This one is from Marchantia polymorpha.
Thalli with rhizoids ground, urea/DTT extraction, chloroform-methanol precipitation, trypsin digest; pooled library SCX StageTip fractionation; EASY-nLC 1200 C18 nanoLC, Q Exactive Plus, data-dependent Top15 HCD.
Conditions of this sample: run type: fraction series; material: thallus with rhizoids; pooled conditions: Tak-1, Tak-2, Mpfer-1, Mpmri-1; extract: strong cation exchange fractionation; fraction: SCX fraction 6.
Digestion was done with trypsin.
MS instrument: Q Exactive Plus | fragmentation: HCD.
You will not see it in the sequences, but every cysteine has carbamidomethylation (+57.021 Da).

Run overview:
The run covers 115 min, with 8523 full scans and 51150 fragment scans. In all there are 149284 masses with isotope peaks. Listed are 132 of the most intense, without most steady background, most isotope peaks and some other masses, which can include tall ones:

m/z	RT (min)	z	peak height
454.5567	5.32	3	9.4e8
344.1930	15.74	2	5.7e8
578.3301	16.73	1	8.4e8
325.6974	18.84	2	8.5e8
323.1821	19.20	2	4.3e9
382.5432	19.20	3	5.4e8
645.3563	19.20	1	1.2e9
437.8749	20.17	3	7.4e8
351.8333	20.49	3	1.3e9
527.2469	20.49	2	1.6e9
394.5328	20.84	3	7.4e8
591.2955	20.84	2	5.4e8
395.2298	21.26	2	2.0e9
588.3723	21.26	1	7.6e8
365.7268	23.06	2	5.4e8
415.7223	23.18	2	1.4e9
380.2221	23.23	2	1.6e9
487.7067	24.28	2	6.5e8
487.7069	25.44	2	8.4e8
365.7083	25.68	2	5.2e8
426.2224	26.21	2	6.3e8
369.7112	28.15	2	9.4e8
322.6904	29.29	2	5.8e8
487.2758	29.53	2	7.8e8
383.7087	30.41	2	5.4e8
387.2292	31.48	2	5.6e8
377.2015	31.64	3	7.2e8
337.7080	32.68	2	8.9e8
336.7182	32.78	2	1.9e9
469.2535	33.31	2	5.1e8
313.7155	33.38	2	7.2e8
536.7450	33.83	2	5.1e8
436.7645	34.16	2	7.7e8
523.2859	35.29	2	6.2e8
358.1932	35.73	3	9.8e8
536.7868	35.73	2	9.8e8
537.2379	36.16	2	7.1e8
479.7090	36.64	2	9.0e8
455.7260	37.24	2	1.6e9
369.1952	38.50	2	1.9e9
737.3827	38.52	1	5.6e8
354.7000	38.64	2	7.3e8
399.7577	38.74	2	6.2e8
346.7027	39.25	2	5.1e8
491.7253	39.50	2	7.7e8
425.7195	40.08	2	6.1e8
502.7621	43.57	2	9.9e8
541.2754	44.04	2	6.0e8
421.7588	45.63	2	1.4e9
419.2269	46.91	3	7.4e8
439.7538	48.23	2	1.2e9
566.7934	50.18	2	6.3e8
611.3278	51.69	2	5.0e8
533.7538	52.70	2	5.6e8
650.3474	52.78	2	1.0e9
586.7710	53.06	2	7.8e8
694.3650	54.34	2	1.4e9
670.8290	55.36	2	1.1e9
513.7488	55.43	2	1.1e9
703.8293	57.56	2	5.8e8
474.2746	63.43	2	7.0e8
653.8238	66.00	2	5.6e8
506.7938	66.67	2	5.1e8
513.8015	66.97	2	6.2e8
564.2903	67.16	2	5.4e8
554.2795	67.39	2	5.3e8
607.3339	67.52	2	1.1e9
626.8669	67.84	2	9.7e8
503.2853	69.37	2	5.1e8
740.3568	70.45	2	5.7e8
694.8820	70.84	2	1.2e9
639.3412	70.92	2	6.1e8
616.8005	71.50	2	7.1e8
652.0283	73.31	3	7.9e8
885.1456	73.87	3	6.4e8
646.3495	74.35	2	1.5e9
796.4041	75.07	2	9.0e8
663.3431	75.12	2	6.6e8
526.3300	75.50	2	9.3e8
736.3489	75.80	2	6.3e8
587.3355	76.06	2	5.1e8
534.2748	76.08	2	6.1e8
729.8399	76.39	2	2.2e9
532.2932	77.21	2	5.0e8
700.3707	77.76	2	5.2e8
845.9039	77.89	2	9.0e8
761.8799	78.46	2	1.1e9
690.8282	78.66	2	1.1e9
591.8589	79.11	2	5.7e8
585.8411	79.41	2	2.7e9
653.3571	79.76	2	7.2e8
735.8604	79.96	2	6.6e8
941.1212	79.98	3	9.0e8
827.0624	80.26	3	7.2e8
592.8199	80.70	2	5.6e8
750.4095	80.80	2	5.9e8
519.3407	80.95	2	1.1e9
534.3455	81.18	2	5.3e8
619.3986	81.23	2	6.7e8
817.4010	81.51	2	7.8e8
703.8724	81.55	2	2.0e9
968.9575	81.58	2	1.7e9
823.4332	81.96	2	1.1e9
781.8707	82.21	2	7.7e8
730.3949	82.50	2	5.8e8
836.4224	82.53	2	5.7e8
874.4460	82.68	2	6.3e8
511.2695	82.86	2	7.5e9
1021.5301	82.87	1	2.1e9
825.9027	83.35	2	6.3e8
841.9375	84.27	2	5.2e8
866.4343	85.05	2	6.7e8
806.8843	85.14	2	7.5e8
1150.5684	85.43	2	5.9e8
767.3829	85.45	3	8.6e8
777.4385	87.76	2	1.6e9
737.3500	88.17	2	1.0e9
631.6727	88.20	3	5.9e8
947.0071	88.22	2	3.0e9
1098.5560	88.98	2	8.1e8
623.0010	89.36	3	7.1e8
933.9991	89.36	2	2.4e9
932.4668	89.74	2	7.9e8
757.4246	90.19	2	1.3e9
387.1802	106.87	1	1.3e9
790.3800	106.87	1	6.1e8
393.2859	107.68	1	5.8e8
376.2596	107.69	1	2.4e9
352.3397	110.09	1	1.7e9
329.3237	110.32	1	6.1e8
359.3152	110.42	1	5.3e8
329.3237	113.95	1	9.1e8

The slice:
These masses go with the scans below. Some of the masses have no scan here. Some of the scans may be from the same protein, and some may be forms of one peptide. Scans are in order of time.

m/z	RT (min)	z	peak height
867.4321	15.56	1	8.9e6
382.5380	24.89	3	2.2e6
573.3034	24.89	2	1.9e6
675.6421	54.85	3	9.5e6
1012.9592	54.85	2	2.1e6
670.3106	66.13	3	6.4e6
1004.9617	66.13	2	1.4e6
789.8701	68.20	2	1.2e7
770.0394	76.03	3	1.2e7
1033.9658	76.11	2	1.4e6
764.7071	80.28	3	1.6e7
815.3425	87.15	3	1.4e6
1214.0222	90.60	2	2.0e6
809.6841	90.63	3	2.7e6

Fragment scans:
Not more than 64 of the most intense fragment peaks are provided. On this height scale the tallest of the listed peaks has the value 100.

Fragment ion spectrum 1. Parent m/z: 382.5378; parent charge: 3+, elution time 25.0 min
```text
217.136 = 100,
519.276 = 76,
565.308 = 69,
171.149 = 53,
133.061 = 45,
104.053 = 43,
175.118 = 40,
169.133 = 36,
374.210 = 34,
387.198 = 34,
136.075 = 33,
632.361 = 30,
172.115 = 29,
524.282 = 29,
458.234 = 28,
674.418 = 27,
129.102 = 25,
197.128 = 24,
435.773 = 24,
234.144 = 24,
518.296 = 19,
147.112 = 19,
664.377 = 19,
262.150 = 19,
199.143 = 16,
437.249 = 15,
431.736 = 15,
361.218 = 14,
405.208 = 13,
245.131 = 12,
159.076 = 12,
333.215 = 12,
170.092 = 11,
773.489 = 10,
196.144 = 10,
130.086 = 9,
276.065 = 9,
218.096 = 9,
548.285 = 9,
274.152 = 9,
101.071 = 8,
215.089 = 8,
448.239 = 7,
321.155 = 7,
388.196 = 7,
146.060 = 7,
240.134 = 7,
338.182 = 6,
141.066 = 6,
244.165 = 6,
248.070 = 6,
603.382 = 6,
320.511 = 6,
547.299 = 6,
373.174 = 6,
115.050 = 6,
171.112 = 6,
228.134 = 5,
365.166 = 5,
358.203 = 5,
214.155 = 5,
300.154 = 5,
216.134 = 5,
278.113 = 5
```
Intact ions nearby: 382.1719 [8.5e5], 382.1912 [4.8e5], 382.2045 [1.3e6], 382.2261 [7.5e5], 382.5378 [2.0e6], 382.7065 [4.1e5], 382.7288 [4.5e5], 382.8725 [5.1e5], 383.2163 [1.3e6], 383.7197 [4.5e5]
Match: DCPVASIQKK
Match probability: 0.90
Annotated peaks:
147.112 → y1
603.382 → y5
674.418 → y6
773.489 → y7
435.773 → y8++
276.065 → b2
129.102 → y1-H2O
130.086 → y1-NH3
248.070 → a2
101.071 → imm Q

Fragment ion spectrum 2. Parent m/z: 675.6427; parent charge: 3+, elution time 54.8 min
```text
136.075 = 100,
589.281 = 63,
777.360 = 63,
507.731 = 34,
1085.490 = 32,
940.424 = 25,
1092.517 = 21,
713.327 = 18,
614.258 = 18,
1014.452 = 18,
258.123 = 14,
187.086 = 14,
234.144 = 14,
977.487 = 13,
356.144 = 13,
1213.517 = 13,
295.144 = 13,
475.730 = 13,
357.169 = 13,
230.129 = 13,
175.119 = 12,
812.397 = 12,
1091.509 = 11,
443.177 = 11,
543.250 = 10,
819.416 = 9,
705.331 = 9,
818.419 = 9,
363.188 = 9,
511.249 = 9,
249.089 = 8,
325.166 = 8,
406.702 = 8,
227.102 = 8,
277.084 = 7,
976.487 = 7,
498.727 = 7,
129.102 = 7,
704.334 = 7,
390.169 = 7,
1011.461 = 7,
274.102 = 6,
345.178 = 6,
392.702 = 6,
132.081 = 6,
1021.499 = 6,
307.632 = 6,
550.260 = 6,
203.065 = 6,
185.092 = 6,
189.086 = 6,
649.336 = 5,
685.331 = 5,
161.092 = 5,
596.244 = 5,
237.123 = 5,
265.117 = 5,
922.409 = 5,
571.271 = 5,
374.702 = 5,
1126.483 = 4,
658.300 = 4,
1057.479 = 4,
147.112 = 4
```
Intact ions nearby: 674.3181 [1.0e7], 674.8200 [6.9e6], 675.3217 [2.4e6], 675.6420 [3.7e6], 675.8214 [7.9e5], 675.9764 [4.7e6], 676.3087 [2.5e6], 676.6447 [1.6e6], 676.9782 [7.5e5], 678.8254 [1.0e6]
Match: M[Oxidation]ELSHVVSDAYTSPEESK
Match probability: 0.99
Annotated peaks:
147.112 → y1
234.144 → y2
363.188 → y3
589.281 → y5
295.144 → y5++
777.360 → y7
940.424 → y8
1011.461 → y9
1126.483 → y10
1213.517 → y11
277.084 → b2
390.169 → b3
614.258 → b5
307.632 → b5++
713.327 → b6
357.169 → b6++
812.397 → b7
406.702 → b7++
1014.452 → b9
507.731 → b9++
1085.490 → b10
543.250 → b10++
129.102 → y1-H2O
345.178 → y3-H2O
571.271 → y5-H2O
658.300 → y6-H2O
922.409 → y8-H2O
550.260 → b5-CH4SO
596.244 → b5-H2O
498.727 → b9-H2O++
1021.499 → b10-CH4SO
249.089 → a2
685.331 → a6
161.092 → internal TS-CO
185.092 → internal SP
189.086 → internal TS
203.065 → internal SD
227.102 → internal PE
237.123 → internal YT-CO
265.117 → internal YT
274.102 → internal SDA
356.144 → internal PEE
443.177 → internal SPEE
136.075 → imm Y

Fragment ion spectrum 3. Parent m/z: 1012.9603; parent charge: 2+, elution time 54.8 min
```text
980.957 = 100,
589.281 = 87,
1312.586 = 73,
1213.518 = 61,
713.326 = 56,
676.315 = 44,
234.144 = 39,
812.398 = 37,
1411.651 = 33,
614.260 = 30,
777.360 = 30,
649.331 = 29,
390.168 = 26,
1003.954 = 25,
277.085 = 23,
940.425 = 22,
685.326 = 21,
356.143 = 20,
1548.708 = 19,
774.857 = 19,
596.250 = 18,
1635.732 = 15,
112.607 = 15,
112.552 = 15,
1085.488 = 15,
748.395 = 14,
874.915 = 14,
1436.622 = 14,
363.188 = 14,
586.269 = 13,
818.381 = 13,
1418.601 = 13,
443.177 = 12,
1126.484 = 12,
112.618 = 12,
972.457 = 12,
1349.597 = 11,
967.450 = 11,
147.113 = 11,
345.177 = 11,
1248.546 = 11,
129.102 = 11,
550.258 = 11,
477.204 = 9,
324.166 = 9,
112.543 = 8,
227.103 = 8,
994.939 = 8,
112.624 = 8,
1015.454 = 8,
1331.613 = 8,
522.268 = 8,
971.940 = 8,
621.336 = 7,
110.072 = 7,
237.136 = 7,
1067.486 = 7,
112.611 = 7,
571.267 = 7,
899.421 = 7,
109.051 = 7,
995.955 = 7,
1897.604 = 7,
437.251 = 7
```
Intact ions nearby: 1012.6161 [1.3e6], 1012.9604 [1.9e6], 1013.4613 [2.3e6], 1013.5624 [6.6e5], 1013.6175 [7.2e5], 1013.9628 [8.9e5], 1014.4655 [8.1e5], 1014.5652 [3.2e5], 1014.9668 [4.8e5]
The same neutral mass as scan 2, in a different charge state and at about the same time. The peaks in common include that scan's y1, y2, y3, y5, y7, y8, y10 and y11.
Match: M[Oxidation]ELSHVVSDAYTSPEESK
Match probability: 0.99
Annotated peaks:
147.113 → y1
234.144 → y2
363.188 → y3
589.281 → y5
676.315 → y6
777.360 → y7
940.425 → y8
1126.484 → y10
1213.518 → y11
1312.586 → y12
1411.651 → y13
1548.708 → y14
774.857 → y14++
1635.732 → y15
818.381 → y15++
874.915 → y16++
277.085 → b2
390.168 → b3
477.204 → b4
614.260 → b5
713.326 → b6
812.398 → b7
899.421 → b8
1085.488 → b10
1248.546 → b11
1349.597 → b12
1436.622 → b13
129.102 → y1-H2O
345.177 → y3-H2O
571.267 → y5-H2O
550.258 → b5-CH4SO
596.250 → b5-H2O
649.331 → b6-CH4SO
748.395 → b7-CH4SO
1067.486 → b10-H2O
1418.601 → b13-H2O
980.957 → parent-CH4SO++
1003.954 → parent-H2O++
227.103 → internal PE
237.136 → internal HV
324.166 → internal SHV
356.143 → internal PEE
437.251 → internal LSHV
443.177 → internal SPEE
110.072 → imm H

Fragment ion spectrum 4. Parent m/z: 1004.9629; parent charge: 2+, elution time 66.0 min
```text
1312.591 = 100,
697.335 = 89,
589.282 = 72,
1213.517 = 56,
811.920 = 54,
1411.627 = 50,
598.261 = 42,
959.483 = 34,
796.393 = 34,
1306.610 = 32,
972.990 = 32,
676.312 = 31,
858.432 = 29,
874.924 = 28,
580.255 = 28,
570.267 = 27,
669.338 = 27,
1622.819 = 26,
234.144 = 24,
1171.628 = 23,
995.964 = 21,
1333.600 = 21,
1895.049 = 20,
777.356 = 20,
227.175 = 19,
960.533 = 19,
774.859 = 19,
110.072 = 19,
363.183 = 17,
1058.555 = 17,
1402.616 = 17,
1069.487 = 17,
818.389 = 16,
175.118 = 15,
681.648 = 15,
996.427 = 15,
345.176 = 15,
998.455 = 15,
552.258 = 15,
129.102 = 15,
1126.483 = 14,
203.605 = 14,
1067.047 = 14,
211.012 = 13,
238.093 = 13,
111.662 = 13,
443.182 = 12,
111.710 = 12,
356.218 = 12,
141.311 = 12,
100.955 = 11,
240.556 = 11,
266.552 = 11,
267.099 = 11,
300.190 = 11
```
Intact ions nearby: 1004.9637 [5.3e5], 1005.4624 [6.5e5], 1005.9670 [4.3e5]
Relative to scan 3, this peptide measures about 15.99 Da lighter. Shared peaks include that scan's y7, y10, y11, y12, y13, y14++, y15++ and y16++. Shifted by that mass: that scan's b5 to 598.261, b6 to 697.335, b7 to 796.393, b10 to 1069.487, b12 to 1333.600.
Match: MELSHVVSDAYTSPEESK
Match probability: 0.99
Annotated peaks:
234.144 → y2
363.183 → y3
589.282 → y5
676.312 → y6
777.356 → y7
1126.483 → y10
1213.517 → y11
1312.591 → y12
1411.627 → y13
774.859 → y14++
818.389 → y15++
874.924 → y16++
598.261 → b5
697.335 → b6
796.393 → b7
998.455 → b9
1069.487 → b10
1333.600 → b12
129.102 → y1-H2O
345.176 → y3-H2O
580.255 → b5-H2O
1402.616 → b13-H2O
570.267 → a5
669.338 → a6
995.964 → parent-H2O++
996.427 → parent-NH3++
110.072 → imm H

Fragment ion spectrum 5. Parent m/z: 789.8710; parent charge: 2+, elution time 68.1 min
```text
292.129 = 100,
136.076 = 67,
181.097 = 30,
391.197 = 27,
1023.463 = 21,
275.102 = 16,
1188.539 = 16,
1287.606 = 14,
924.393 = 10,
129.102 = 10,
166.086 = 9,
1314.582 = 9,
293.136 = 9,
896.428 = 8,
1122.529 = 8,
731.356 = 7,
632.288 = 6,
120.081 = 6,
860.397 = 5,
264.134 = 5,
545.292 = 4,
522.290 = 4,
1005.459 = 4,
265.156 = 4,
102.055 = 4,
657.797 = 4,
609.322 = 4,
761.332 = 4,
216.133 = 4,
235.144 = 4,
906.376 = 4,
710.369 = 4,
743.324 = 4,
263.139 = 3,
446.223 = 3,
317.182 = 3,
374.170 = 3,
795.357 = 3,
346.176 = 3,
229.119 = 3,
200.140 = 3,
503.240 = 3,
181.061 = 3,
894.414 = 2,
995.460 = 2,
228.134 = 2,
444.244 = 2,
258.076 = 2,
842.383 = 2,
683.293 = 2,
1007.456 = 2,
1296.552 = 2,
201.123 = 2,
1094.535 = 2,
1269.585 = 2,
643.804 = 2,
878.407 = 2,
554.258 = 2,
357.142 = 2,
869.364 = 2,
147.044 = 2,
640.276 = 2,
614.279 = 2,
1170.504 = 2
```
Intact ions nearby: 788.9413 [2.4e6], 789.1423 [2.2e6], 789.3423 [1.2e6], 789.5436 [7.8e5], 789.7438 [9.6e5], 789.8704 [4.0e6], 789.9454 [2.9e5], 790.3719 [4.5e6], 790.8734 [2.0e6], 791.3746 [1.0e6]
Match: YQVYEGETSKEVF
Match probability: 0.99
Annotated peaks:
166.086 → y1
265.156 → y2
522.290 → y4
609.322 → y5
710.369 → y6
896.428 → y8
1188.539 → y10
1287.606 → y11
292.129 → b2
391.197 → b3
554.258 → b4
869.364 → b7
1314.582 → b11
657.797 → b11++
1007.456 → y9-H2O
1269.585 → y11-H2O
275.102 → b2-NH3
374.170 → b3-NH3
264.134 → a2
200.140 → internal QV-CO
201.123 → internal EV-CO
216.133 → internal SK
228.134 → internal QV
229.119 → internal EV
235.144 → internal VY-CO
263.139 → internal VY
317.182 → internal TSK
444.244 → internal SKEV
446.223 → internal ETSK
102.055 → imm E
120.081 → imm F
136.076 → imm Y

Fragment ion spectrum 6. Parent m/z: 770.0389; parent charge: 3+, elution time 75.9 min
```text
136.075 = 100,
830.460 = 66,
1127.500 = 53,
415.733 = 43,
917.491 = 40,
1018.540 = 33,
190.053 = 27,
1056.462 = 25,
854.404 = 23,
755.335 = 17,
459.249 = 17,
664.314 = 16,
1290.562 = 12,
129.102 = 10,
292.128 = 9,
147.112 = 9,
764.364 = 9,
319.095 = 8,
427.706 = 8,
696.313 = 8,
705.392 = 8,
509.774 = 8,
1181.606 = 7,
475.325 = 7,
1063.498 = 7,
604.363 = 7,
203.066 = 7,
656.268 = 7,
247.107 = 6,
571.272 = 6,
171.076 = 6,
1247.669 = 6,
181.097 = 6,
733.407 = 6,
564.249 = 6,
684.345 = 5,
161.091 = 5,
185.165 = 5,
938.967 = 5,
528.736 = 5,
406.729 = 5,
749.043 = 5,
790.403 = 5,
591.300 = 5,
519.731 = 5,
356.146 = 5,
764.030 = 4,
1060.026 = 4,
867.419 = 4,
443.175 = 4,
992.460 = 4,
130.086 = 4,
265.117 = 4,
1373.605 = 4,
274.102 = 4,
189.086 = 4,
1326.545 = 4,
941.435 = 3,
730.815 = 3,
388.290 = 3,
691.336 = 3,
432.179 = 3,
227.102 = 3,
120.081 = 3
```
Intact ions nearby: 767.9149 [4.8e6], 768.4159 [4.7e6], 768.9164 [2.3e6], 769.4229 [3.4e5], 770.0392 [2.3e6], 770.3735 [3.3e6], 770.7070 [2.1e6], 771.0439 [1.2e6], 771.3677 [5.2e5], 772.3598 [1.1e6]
Match: [Acetyl]-M[Oxidation]ELSHVVSDAYTSPEESKLK
Match probability: 0.99
Annotated peaks:
147.112 → y1
388.290 → y3
475.325 → y4
604.363 → y5
733.407 → y6
830.460 → y7
415.733 → y7++
917.491 → y8
459.249 → y8++
1018.540 → y9
509.774 → y9++
1181.606 → y10
591.300 → y10++
938.967 → y17++
1060.026 → y19++
190.053 → b1
319.095 → b2
432.179 → b3
656.268 → b5
755.335 → b6
854.404 → b7
427.706 → b7++
941.435 → b8
1056.462 → b9
528.736 → b9++
1127.500 → b10
564.249 → b10++
1290.562 → b11
696.313 → b12++
129.102 → y1-H2O
130.086 → y1-NH3
406.729 → y7-H2O++
691.336 → b6-CH4SO
790.403 → b7-CH4SO
992.460 → b9-CH4SO
519.731 → b9-H2O++
1063.498 → b10-CH4SO
1373.605 → b12-H2O
730.815 → b13-H2O++
764.030 → parent-H2O+++
764.364 → parent-NH3+++
161.091 → internal TS-CO
171.076 → internal TS-H2O
189.086 → internal TS
203.066 → internal SD
227.102 → internal PE
247.107 → internal YT-H2O
265.117 → internal YT
274.102 → internal SDA
356.146 → internal PEE
443.175 → internal SPEE
571.272 → internal PEESK
136.075 → imm Y

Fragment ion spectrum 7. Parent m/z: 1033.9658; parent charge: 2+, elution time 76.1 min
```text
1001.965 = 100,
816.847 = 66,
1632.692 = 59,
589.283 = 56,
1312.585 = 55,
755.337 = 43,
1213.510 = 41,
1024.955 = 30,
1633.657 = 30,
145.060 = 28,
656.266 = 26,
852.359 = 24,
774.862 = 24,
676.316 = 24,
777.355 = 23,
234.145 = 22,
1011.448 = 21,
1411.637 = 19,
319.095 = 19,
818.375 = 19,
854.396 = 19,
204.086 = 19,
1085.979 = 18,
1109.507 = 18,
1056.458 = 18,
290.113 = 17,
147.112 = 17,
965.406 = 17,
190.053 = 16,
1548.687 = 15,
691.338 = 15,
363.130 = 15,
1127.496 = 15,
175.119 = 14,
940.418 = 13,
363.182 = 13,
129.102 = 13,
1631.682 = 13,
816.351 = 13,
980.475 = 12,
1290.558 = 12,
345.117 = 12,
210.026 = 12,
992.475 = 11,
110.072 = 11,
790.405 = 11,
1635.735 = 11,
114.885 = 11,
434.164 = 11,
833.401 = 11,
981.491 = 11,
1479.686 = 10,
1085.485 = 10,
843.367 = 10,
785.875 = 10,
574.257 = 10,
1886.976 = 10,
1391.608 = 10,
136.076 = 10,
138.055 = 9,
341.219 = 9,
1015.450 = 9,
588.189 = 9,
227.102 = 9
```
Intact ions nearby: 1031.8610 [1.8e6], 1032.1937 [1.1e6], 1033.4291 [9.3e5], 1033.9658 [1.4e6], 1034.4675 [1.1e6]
Relative to scan 2, the neutral mass is about 42.01 Da heavier. Shared peaks include that scan's y1, y2, y3, y5, y7, y8, y9 and y11. Moved by the same mass: that scan's b2 to 319.095, b5 to 656.266, b6 to 755.337, b7 to 854.396, b9 to 1056.458.
Match: [Acetyl]-M[Oxidation]ELSHVVSDAYTSPEESK
Match probability: 0.99
Annotated peaks:
147.112 → y1
234.145 → y2
363.182 → y3
589.283 → y5
676.316 → y6
777.355 → y7
940.418 → y8
1011.448 → y9
1213.510 → y11
1312.585 → y12
1411.637 → y13
1548.687 → y14
774.862 → y14++
1635.735 → y15
818.375 → y15++
190.053 → b1
319.095 → b2
656.266 → b5
755.337 → b6
854.396 → b7
1056.458 → b9
1127.496 → b10
1290.558 → b11
1391.608 → b12
129.102 → y1-H2O
691.338 → b6-CH4SO
790.405 → b7-CH4SO
1109.507 → b10-H2O
1001.965 → parent-CH4SO++
1024.955 → parent-H2O++
227.102 → internal PE
110.072 → imm H
136.076 → imm Y

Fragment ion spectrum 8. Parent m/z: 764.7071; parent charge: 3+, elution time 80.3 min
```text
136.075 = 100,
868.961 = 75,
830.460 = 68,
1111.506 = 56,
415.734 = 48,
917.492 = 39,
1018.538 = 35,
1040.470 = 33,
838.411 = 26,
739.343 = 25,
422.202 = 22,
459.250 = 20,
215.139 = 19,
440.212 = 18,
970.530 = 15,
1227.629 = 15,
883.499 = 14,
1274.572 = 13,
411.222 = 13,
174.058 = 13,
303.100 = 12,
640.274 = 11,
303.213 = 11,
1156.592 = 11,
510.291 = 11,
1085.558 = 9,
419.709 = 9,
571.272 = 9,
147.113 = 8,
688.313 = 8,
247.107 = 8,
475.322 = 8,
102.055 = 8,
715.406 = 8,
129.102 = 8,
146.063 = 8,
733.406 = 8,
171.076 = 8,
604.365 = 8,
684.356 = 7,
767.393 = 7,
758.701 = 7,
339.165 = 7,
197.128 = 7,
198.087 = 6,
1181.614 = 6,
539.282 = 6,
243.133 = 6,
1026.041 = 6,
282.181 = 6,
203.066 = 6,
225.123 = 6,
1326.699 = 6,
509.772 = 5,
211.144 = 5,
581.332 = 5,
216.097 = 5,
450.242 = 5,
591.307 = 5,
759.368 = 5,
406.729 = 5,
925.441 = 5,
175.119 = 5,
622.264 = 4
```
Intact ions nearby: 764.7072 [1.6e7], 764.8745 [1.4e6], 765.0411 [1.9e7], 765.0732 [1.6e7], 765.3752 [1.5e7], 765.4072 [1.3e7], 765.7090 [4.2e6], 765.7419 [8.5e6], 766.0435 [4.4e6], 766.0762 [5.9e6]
Relative to scan 6, the neutral mass is about 16.00 Da lighter. Shared peaks include that scan's y6, y7, y7++, y8, y8++, y9, y9++ and y10++. Shifted by that mass: scan 6's b1 to 174.058, b2 to 303.100, b5 to 640.274, b6 to 739.343, b7 to 838.411.
Match: [Acetyl]-MELSHVVSDAYTSPEESKLK
Match probability: 0.99
Annotated peaks:
147.113 → y1
475.322 → y4
604.365 → y5
733.406 → y6
830.460 → y7
415.734 → y7++
917.492 → y8
459.250 → y8++
1018.538 → y9
509.772 → y9++
591.307 → y10++
174.058 → b1
303.100 → b2
640.274 → b5
739.343 → b6
838.411 → b7
419.709 → b7++
925.441 → b8
1040.470 → b9
1111.506 → b10
1274.572 → b11
688.313 → b12++
129.102 → y1-H2O
406.729 → y7-H2O++
450.242 → y8-H2O++
622.264 → b5-H2O
146.063 → a1
758.701 → parent-H2O+++
203.066 → internal SD
215.139 → internal EL-CO
225.123 → internal EL-H2O
243.133 → internal EL
571.272 → internal PEESK
684.356 → internal PEESKL
102.055 → imm E
136.075 → imm Y

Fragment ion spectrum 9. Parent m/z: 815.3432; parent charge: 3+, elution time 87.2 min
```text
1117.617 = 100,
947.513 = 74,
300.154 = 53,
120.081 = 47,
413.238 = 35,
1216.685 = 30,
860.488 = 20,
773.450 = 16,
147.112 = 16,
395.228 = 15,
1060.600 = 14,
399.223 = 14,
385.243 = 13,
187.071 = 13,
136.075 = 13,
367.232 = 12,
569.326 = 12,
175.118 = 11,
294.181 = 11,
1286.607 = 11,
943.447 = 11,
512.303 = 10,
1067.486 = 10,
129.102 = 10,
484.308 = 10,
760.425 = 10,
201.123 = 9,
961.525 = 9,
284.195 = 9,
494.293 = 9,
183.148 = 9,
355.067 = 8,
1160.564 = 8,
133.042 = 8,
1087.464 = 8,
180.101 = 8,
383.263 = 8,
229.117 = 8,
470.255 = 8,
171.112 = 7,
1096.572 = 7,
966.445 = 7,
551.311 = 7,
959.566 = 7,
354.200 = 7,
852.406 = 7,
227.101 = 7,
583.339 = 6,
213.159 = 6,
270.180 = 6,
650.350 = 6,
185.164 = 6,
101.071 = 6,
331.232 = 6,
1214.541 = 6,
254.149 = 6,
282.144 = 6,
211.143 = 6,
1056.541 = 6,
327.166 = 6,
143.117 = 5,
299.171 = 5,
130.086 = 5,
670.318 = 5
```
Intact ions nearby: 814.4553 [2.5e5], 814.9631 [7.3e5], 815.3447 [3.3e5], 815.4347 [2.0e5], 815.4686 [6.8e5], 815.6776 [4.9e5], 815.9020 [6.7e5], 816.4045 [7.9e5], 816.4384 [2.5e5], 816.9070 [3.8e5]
Match: LM[Oxidation]DFNN[Deamidated]GNFCFTNSDGDAIFK
Match probability: 0.55
Competing matches: LM[Oxidation]DFNNGN[Deamidated]FCFTNSDGDAIFK (confidence 0.10); LM[Oxidation]DFN[Deamidated]NGNFCFTNSDGDAIFK (confidence 0.10)
Annotated peaks (first sequence):
147.112 → y1
294.181 → y2
650.350 → y6
852.406 → y8
966.445 → y9
1067.486 → y10
129.102 → y1-H2O
130.086 → y1-NH3
120.081 → imm F
133.042 → imm C(cam)

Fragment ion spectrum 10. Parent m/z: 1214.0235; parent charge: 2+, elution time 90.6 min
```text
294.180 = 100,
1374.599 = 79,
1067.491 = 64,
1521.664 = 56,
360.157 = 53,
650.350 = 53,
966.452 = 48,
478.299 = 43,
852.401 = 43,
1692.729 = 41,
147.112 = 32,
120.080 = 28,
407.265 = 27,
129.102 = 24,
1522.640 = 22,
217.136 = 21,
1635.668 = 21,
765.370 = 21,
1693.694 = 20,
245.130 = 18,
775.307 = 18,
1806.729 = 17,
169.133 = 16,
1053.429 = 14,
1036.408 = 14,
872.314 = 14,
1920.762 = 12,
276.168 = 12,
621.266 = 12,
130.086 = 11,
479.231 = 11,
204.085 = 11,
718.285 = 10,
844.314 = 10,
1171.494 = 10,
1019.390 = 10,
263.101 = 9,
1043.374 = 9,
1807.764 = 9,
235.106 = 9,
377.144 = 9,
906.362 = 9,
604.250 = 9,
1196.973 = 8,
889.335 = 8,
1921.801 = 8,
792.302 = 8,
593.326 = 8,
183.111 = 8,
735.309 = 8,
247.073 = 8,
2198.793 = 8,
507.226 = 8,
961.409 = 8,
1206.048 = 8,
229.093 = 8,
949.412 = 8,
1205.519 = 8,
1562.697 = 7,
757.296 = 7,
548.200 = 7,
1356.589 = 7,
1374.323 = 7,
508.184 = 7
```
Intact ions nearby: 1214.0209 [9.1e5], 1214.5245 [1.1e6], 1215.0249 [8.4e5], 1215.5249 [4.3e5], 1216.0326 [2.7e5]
Match: LMDFNNGNFCFTNSDGDAIFK
Match probability: 0.99
Annotated peaks:
147.112 → y1
294.180 → y2
407.265 → y3
478.299 → y4
593.326 → y5
650.350 → y6
765.370 → y7
852.401 → y8
966.452 → y9
1067.491 → y10
1374.599 → y12
1521.664 → y13
1692.729 → y15
245.130 → b2
360.157 → b3
507.226 → b4
621.266 → b5
735.309 → b6
906.362 → b8
1053.429 → b9
129.102 → y1-H2O
130.086 → y1-NH3
276.168 → y2-H2O
949.412 → y9-NH3
1356.589 → y12-H2O
604.250 → b5-NH3
718.285 → b6-NH3
775.307 → b7-NH3
889.335 → b8-NH3
1036.408 → b9-NH3
217.136 → a2
479.231 → a4
1205.519 → parent-NH3++
229.093 → internal NN
235.106 → internal DF-CO
247.073 → internal MD
263.101 → internal DF
377.144 → internal DFN
508.184 → internal MDFN
120.080 → imm F

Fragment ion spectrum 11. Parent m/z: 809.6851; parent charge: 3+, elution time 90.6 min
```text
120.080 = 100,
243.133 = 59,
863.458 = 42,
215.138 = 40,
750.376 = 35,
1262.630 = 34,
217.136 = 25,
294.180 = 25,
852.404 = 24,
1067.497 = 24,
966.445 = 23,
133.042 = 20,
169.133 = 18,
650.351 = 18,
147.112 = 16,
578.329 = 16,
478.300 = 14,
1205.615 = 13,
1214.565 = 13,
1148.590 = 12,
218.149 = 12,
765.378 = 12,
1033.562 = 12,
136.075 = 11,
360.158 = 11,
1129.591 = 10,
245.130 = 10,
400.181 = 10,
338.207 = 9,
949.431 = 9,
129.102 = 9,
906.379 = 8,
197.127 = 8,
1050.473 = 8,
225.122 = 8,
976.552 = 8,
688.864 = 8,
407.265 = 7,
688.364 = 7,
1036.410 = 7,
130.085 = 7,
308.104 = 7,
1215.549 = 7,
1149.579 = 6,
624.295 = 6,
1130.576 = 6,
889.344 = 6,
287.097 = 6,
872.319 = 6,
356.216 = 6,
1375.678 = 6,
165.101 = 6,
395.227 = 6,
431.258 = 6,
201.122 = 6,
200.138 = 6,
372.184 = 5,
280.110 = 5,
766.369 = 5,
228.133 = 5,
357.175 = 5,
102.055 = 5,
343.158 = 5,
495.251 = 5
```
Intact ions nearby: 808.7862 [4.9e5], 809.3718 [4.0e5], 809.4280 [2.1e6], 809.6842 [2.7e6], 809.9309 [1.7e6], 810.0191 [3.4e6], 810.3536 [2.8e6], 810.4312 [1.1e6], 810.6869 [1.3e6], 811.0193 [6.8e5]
Same neutral mass as scan 10, at another charge and at about the same time. Recurring here: scan 10's y2, y3, y4, y6, y7, y8, y9 and y10.
Match: LMDFNNGNFCFTNSDGDAIFK
Match probability: 0.99
Annotated peaks:
147.112 → y1
294.180 → y2
407.265 → y3
478.300 → y4
650.351 → y6
765.378 → y7
852.404 → y8
966.445 → y9
1067.497 → y10
1214.565 → y11
245.130 → b2
360.158 → b3
906.379 → b8
129.102 → y1-H2O
130.085 → y1-NH3
949.431 → y9-NH3
1050.473 → y10-NH3
889.344 → b8-NH3
1036.410 → b9-NH3
217.136 → a2
280.110 → internal FC-CO
308.104 → internal FC
357.175 → internal GDAI
120.080 → imm F
133.042 → imm C(cam)

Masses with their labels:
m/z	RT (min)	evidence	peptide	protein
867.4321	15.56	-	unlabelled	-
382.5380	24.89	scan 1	DCPVASIQKK	Tubby C-terminal domain-containing protein (A0A176WI07)
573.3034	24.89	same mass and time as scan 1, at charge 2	DCPVASIQKK	Tubby C-terminal domain-containing protein (A0A176WI07)
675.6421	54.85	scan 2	M[Oxidation]ELSHVVSDAYTSPEESK	Tubby C-terminal domain-containing protein (A0A176WI07)
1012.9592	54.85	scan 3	M[Oxidation]ELSHVVSDAYTSPEESK	Tubby C-terminal domain-containing protein (A0A176WI07)
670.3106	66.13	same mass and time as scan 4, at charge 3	MELSHVVSDAYTSPEESK	Tubby C-terminal domain-containing protein (A0A176WI07)
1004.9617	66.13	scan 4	MELSHVVSDAYTSPEESK	Tubby C-terminal domain-containing protein (A0A176WI07)
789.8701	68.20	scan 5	YQVYEGETSKEVF	Tubby C-terminal domain-containing protein (A0A176WI07)
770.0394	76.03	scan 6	[Acetyl]-M[Oxidation]ELSHVVSDAYTSPEESKLK	Tubby C-terminal domain-containing protein (A0A176WI07)
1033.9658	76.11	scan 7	[Acetyl]-M[Oxidation]ELSHVVSDAYTSPEESK	Tubby C-terminal domain-containing protein (A0A176WI07)
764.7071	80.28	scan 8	[Acetyl]-MELSHVVSDAYTSPEESKLK	Tubby C-terminal domain-containing protein (A0A176WI07)
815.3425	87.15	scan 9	LM[Oxidation]DFNN[Deamidated]GNFCFTNSDGDAIFK (uncertain)	Tubby C-terminal domain-containing protein (A0A176WI07), if the peptide is right
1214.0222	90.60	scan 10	LMDFNNGNFCFTNSDGDAIFK	Tubby C-terminal domain-containing protein (A0A176WI07)
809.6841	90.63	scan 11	LMDFNNGNFCFTNSDGDAIFK	Tubby C-terminal domain-containing protein (A0A176WI07)

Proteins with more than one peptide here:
- Scans 1, 2, 3, 4, 5, 6, 7, 8, 10 and 11: 5 peptides of Tubby C-terminal domain-containing protein (AXG93_107s1010, A0A176WI07). These scans cover residues 133-152, 157-177, 196-205 and 213-225 of its 334 residues. Scan 9 may belong here too.